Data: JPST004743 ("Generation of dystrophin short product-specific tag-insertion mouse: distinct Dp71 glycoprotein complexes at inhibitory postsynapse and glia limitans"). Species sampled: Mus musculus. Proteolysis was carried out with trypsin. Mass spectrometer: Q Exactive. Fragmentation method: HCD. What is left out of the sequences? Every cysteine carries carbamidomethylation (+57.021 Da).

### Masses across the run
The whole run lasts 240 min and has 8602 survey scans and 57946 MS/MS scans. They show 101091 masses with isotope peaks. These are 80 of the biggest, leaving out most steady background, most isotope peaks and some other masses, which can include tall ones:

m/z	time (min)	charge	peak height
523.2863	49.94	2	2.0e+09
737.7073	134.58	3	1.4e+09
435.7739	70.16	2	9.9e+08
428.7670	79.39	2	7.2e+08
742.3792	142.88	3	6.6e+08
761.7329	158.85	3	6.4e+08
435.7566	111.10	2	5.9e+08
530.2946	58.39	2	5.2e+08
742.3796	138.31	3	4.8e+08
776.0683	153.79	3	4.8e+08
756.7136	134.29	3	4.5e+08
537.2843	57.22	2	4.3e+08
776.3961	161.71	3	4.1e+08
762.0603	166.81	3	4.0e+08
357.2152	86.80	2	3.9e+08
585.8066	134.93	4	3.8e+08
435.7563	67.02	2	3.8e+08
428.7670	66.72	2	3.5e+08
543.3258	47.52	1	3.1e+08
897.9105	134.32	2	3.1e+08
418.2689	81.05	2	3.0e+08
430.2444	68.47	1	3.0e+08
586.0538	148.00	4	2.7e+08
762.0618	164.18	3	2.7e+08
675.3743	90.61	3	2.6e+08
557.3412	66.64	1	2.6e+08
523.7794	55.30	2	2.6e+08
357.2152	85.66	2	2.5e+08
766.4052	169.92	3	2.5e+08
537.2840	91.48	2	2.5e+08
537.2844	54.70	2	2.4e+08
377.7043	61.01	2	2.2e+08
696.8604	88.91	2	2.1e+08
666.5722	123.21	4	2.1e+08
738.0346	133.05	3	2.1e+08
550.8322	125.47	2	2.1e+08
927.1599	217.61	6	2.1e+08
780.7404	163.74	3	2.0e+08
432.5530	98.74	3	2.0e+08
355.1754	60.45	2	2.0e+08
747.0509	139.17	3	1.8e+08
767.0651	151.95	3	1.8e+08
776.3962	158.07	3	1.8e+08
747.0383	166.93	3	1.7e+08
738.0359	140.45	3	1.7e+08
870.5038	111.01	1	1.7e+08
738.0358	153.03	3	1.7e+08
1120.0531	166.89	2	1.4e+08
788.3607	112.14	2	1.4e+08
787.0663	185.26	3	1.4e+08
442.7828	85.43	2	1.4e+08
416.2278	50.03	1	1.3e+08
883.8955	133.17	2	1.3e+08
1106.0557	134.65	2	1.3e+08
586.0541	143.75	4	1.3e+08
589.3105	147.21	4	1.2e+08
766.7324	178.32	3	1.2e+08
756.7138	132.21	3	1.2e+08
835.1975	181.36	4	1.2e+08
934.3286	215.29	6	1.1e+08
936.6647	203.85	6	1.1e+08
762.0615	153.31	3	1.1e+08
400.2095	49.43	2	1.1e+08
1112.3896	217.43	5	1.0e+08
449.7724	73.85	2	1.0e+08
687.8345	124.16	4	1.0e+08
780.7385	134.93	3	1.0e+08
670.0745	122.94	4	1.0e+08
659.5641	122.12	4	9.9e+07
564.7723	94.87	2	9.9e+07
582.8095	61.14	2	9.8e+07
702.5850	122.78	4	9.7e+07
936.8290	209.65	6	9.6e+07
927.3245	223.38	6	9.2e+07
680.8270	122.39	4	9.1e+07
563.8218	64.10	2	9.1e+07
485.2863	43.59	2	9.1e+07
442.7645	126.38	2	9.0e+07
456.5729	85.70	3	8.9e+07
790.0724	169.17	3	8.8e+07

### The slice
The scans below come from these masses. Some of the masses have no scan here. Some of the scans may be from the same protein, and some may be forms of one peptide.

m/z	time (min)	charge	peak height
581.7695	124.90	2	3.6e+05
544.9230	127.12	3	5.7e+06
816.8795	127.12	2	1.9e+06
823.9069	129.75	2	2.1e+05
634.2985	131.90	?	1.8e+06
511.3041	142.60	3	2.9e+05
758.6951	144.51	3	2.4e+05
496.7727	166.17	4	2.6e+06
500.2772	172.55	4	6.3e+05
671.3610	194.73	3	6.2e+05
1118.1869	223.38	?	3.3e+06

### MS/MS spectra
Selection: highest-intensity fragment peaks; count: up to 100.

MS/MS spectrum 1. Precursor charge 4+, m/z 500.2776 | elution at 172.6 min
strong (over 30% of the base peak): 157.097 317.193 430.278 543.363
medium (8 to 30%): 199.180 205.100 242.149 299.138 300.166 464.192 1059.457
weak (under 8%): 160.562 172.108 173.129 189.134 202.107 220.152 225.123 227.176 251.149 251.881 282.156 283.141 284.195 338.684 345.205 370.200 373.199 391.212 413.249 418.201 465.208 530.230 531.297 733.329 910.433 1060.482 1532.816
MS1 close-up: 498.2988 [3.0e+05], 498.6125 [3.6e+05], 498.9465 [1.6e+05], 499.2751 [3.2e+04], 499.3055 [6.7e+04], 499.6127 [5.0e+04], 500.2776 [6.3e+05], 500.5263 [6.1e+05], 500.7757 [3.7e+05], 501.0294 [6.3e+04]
Sequence: YYHLTHDELIGLLLQR(me) 40%
Fragment annotation:
- 189.134: y1
- 317.193: y2
- 430.278: y3
- 543.363: y4
- 464.192: b3
- 1059.457: b8
- 530.230: b8 2+
- 172.108: y1-NH3
- 300.166: y2-NH3
- 413.249: y3-NH3
- 299.138: a2
- 199.180: LI-CO internal
- 227.176: LI internal
- 242.149: LQ internal
- 251.149: HL internal
- 284.195: LIG internal

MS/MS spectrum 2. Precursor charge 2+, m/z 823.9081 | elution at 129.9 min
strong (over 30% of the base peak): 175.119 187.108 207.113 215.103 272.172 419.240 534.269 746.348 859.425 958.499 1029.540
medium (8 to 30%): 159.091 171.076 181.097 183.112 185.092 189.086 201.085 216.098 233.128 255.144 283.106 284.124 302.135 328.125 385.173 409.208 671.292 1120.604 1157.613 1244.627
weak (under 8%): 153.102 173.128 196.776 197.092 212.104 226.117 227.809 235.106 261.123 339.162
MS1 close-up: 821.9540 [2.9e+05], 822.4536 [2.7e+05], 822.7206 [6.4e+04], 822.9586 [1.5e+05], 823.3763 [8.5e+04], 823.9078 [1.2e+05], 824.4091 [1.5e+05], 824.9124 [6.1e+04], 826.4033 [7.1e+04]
Sequence: DVSTSQAVLPDDFPR 99%
Fragment annotation:
- 175.119: y1
- 272.172: y2
- 419.240: y3
- 534.269: y4
- 746.348: y6
- 859.425: y7
- 958.499: y8
- 1029.540: y9
- 1244.627: y11
- 215.103: b2
- 302.135: b3
- 255.144: y2-NH3
- 197.092: b2-H2O
- 284.124: b3-H2O
- 385.173: b4-H2O
- 671.292: b7-H2O
- 187.108: a2
- 171.076: ST-H2O internal
- 189.086: ST internal
- 216.098: SQ internal

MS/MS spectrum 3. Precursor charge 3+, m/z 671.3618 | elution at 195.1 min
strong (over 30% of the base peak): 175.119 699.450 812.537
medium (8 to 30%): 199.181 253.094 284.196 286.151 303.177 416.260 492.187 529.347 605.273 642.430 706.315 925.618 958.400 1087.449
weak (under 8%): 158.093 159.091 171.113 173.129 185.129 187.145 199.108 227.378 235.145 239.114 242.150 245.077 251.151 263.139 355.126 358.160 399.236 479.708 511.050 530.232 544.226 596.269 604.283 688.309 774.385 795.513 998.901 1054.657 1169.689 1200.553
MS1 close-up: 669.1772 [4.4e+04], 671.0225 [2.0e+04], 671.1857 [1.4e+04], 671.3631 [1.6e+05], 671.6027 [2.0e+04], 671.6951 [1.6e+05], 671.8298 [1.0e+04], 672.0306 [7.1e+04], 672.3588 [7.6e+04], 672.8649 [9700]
Sequence: (fo)-YYHLTHDELIGLLLQR 90%
Fragment annotation:
- 175.119: y1
- 303.177: y2
- 416.260: y3
- 529.347: y4
- 642.430: y5
- 699.450: y6
- 812.537: y7
- 925.618: y8
- 1054.657: y9
- 1169.689: y10
- 355.126: b2
- 492.187: b3
- 605.273: b4
- 706.315: b5
- 958.400: b7
- 479.708: b7 2+
- 1087.449: b8
- 544.226: b8 2+
- 158.093: y1-NH3
- 286.151: y2-NH3
- 399.236: y3-NH3
- 795.513: y7-NH3
- 688.309: b5-H2O
- 171.113: IG internal
- 239.114: TH internal
- 242.150: LQ internal
- 245.077: DE internal
- 251.151: HL internal
- 253.094: HD internal
- 284.196: LIG internal
- 358.160: DEL internal

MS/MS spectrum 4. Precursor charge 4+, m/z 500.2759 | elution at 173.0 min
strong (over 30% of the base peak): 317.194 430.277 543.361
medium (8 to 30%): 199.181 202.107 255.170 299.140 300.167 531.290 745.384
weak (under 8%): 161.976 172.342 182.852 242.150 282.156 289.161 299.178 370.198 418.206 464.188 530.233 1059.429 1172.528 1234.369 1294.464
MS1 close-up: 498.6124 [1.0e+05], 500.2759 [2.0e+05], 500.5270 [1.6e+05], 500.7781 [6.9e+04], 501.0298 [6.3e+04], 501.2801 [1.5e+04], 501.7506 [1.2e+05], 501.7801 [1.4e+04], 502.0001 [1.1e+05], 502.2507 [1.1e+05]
Sequence: YYHLTHDELIGLLLQR(me) 40%
Fragment annotation:
- 317.194: y2
- 430.277: y3
- 543.361: y4
- 464.188: b3
- 530.233: b8 2+
- 1172.528: b9
- 300.167: y2-NH3
- 299.140: a2
- 242.150: LQ internal

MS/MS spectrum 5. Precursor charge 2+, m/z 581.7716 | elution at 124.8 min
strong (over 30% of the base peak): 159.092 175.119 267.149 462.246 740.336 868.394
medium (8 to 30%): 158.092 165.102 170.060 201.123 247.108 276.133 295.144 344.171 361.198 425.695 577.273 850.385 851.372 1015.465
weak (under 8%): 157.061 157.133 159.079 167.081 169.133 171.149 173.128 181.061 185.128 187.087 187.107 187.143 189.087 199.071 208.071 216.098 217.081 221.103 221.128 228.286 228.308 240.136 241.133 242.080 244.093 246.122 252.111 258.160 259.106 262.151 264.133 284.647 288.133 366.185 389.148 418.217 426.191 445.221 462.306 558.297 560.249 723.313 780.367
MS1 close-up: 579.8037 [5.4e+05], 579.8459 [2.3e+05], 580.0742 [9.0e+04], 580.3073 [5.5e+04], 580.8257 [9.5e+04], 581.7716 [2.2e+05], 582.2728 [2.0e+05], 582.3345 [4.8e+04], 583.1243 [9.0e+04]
Sequence: FFQYDTWR 99%
Fragment annotation:
- 175.119: y1
- 361.198: y2
- 462.246: y3
- 577.273: y4
- 740.336: y5
- 868.394: y6
- 1015.465: y7
- 295.144: b2
- 158.092: y1-NH3
- 344.171: y2-NH3
- 445.221: y3-NH3
- 560.249: y4-NH3
- 723.313: y5-NH3
- 850.385: y6-H2O
- 851.372: y6-NH3
- 425.695: y6-H2O 2+
- 426.191: y6-NH3 2+
- 267.149: a2
- 189.087: DT-CO internal
- 199.071: DT-H2O internal
- 217.081: DT internal
- 276.133: FQ internal
- 288.133: TW internal
- 159.092: imm(W)

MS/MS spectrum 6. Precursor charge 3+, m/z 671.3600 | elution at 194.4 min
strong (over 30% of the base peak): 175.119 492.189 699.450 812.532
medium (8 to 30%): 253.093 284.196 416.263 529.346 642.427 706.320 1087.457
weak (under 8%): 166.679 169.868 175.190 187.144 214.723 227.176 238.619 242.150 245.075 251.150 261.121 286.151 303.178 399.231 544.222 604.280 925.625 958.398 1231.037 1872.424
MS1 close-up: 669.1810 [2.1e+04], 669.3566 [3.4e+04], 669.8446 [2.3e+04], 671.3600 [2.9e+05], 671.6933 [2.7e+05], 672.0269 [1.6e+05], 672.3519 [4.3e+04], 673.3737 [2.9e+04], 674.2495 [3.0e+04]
The same precursor as scan 3. Shared peaks include scan 3's y1, y2, y3, y4, y5, y6, y7 and y8.
Sequence: (fo)-YYHLTHDELIGLLLQR 90%
Fragment annotation:
- 175.119: y1
- 303.178: y2
- 416.263: y3
- 529.346: y4
- 642.427: y5
- 699.450: y6
- 812.532: y7
- 925.625: y8
- 492.189: b3
- 706.320: b5
- 958.398: b7
- 1087.457: b8
- 544.222: b8 2+
- 286.151: y2-NH3
- 399.231: y3-NH3
- 227.176: LI internal
- 242.150: LQ internal
- 245.075: DE internal
- 251.150: HL internal
- 253.093: HD internal
- 284.196: LIG internal

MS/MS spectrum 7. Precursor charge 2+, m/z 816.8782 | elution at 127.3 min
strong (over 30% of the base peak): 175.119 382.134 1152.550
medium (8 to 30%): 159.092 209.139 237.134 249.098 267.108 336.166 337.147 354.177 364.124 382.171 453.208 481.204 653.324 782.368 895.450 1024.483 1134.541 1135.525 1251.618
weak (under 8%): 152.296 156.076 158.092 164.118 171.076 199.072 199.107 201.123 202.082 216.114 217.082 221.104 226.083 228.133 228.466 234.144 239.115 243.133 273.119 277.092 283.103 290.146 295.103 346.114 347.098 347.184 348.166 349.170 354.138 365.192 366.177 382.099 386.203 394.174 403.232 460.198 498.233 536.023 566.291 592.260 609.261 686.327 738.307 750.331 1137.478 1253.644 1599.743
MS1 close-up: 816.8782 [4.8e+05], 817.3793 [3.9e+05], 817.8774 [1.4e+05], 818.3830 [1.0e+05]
Sequence: DEHVQELESYIDR 99%
Fragment annotation:
- 175.119: y1
- 290.146: y2
- 403.232: y3
- 566.291: y4
- 653.324: y5
- 782.368: y6
- 895.450: y7
- 1024.483: y8
- 1152.550: y9
- 1251.618: y10
- 382.134: b3
- 481.204: b4
- 609.261: b5
- 738.307: b6
- 158.092: y1-NH3
- 273.119: y2-NH3
- 386.203: y3-NH3
- 1134.541: y9-H2O
- 1135.525: y9-NH3
- 686.327: y11-NH3 2+
- 364.124: b3-H2O
- 217.082: a2
- 354.138: a3
- 453.208: a4
- 209.139: HV-CO internal
- 228.133: VQ internal
- 237.134: HV internal
- 239.115: EH-CO internal
- 243.133: EL internal
- 249.098: EH-H2O internal
- 267.108: EH internal
- 348.166: EHV-H2O internal
- 365.192: HVQ internal
- 366.177: EHV internal

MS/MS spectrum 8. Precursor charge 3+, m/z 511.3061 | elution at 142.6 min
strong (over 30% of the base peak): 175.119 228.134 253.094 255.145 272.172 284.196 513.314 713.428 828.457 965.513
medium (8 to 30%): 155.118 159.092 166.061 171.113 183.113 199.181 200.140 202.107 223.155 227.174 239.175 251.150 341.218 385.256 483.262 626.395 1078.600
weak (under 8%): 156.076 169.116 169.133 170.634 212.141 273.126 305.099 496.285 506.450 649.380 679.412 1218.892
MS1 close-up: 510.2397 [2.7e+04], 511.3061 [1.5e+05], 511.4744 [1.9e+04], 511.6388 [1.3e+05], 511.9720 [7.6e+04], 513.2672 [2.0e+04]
Sequence: none found

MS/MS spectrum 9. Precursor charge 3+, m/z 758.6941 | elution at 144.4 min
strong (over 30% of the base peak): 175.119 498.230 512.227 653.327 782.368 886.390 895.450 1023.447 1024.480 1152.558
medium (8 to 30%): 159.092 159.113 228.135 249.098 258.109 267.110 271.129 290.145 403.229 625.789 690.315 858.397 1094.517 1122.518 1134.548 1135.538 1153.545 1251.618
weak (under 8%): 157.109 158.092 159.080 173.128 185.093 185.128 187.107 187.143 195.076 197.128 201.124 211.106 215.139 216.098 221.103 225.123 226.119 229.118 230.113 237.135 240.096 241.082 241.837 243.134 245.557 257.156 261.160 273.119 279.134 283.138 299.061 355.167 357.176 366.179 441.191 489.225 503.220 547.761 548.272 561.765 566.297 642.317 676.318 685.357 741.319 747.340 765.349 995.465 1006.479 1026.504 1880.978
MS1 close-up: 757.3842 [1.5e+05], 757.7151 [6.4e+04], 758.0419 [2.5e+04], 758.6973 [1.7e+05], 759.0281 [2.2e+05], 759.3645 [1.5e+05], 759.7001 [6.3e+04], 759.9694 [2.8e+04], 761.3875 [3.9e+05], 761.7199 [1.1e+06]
Against scan 7, this peptide measures about 641.32 Da heavier. Recurring here: scan 7's y2, y3, y4, y5, y6, y7, y9 and y10. Shifted by that mass: that scan's b3 to 1023.447 (b8 here), b4 to 1122.518 (b9 here).
Sequence: ELS(fo)QRDEHVQELESYIDR 55% or (fo)-ELSQRDEHVQELESYIDR 20%
The doubt is over which residue is modified.
Fragment annotation for the leading candidate:
- 175.119: y1
- 290.145: y2
- 403.229: y3
- 566.297: y4
- 653.327: y5
- 782.368: y6
- 895.450: y7
- 1152.558: y9
- 1251.618: y10
- 243.134: b2
- 642.317: b5
- 886.390: b7
- 1023.447: b8
- 512.227: b8 2+
- 1122.518: b9
- 561.765: b9 2+
- 625.789: b10 2+
- 690.315: b11 2+
- 157.109: y1-H2O
- 158.092: y1-NH3
- 273.119: y2-NH3
- 765.349: y6-NH3
- 1006.479: y8-H2O
- 1134.548: y9-H2O
- 225.123: b2-H2O
- 503.220: b8-H2O 2+
- 215.139: a2
- 858.397: a7
- 1094.517: a9
- 201.124: LS(fo)-CO internal
- 211.106: LS(fo)-H2O internal
- 228.135: VQ internal
- 229.118: LS(fo) internal
- 230.113: QE-CO internal
- 237.135: HV internal
- 240.096: QE-H2O internal
- 249.098: EH-H2O internal
- 258.109: QE internal
- 267.110: EH internal
- 357.176: LS(fo)Q internal
- 366.179: EHV internal

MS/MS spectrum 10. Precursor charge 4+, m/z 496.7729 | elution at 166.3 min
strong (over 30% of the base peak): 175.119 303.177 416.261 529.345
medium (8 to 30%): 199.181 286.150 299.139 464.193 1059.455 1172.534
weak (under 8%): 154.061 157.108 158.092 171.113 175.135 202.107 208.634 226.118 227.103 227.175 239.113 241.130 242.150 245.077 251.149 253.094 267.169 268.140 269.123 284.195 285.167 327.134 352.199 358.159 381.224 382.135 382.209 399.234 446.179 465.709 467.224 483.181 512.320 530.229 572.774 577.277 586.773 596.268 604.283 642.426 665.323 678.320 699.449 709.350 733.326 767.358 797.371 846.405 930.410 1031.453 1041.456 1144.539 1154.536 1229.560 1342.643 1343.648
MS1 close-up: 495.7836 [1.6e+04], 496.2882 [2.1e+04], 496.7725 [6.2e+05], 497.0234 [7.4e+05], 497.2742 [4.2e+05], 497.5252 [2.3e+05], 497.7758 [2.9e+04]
Relative to scan 6, the neutral mass is about 28.00 Da lighter. Recurring here: that scan's y1, y2, y3, y4, y5 and y6. Moved by the same mass, divided by the ion's charge: that scan's b3 to 464.193, b5 to 678.320, b7 to 930.410, b8 to 1059.455, b8 2+ to 530.229.
Sequence: YYHLTHDELIGLLLQR 99%
Fragment annotation:
- 175.119: y1
- 303.177: y2
- 416.261: y3
- 208.634: y3 2+
- 529.345: y4
- 642.426: y5
- 699.449: y6
- 327.134: b2
- 464.193: b3
- 577.277: b4
- 678.320: b5
- 930.410: b7
- 465.709: b7 2+
- 1059.455: b8
- 530.229: b8 2+
- 1172.534: b9
- 586.773: b9 2+
- 1342.643: b11
- 157.108: y1-H2O
- 158.092: y1-NH3
- 285.167: y2-H2O
- 286.150: y2-NH3
- 399.234: y3-NH3
- 512.320: y4-NH3
- 446.179: b3-H2O
- 797.371: b6-H2O
- 1154.536: b9-H2O
- 299.139: a2
- 1031.453: a8
- 1144.539: a9
- 171.113: IG internal
- 199.181: LI-CO internal
- 227.175: LI internal
- 239.113: TH internal
- 242.150: LQ internal
- 245.077: DE internal
- 251.149: HL internal
- 253.094: HD internal
- 284.195: LIG internal
- 352.199: HLT internal
- 358.159: DEL internal
- 382.135: HDE internal
- 467.224: LTHD internal
- 483.181: THDE internal
- 1343.648: b11 iso1

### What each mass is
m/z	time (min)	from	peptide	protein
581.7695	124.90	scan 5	FFQYDTWR	Igf2
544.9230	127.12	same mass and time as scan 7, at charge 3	DEHVQELESYIDR	Rab11fip5
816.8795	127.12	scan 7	DEHVQELESYIDR	Rab11fip5
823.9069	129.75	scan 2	DVSTSQAVLPDDFPR	Igf2
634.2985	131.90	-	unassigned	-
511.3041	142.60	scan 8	unassigned	-
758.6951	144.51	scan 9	ELS(fo)QRDEHVQELESYIDR (uncertain)	Rab11fip5, if the peptide is right
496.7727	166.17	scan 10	YYHLTHDELIGLLLQR	Rab11fip5
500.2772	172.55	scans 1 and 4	YYHLTHDELIGLLLQR(me) (only a guess)	Rab11fip5, if the peptide is right
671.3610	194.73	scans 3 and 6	(fo)-YYHLTHDELIGLLLQR	Rab11fip5
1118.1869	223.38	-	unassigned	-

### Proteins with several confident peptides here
- Scans 2 and 5: 2 peptides of Insulin-like growth factor 2 (Igf2, P09535). These scans cover residues 93-107 and 113-120 of its 180 residues.
- Scans 3, 6, 7 and 10: 2 peptides of Rab11 family-interacting protein 5 (Rab11fip5, Q6ZQ33). These scans cover residues 1297-1312 and 1320-1332 of its 1353 residues. Scans 1, 4 and 9 may belong here too.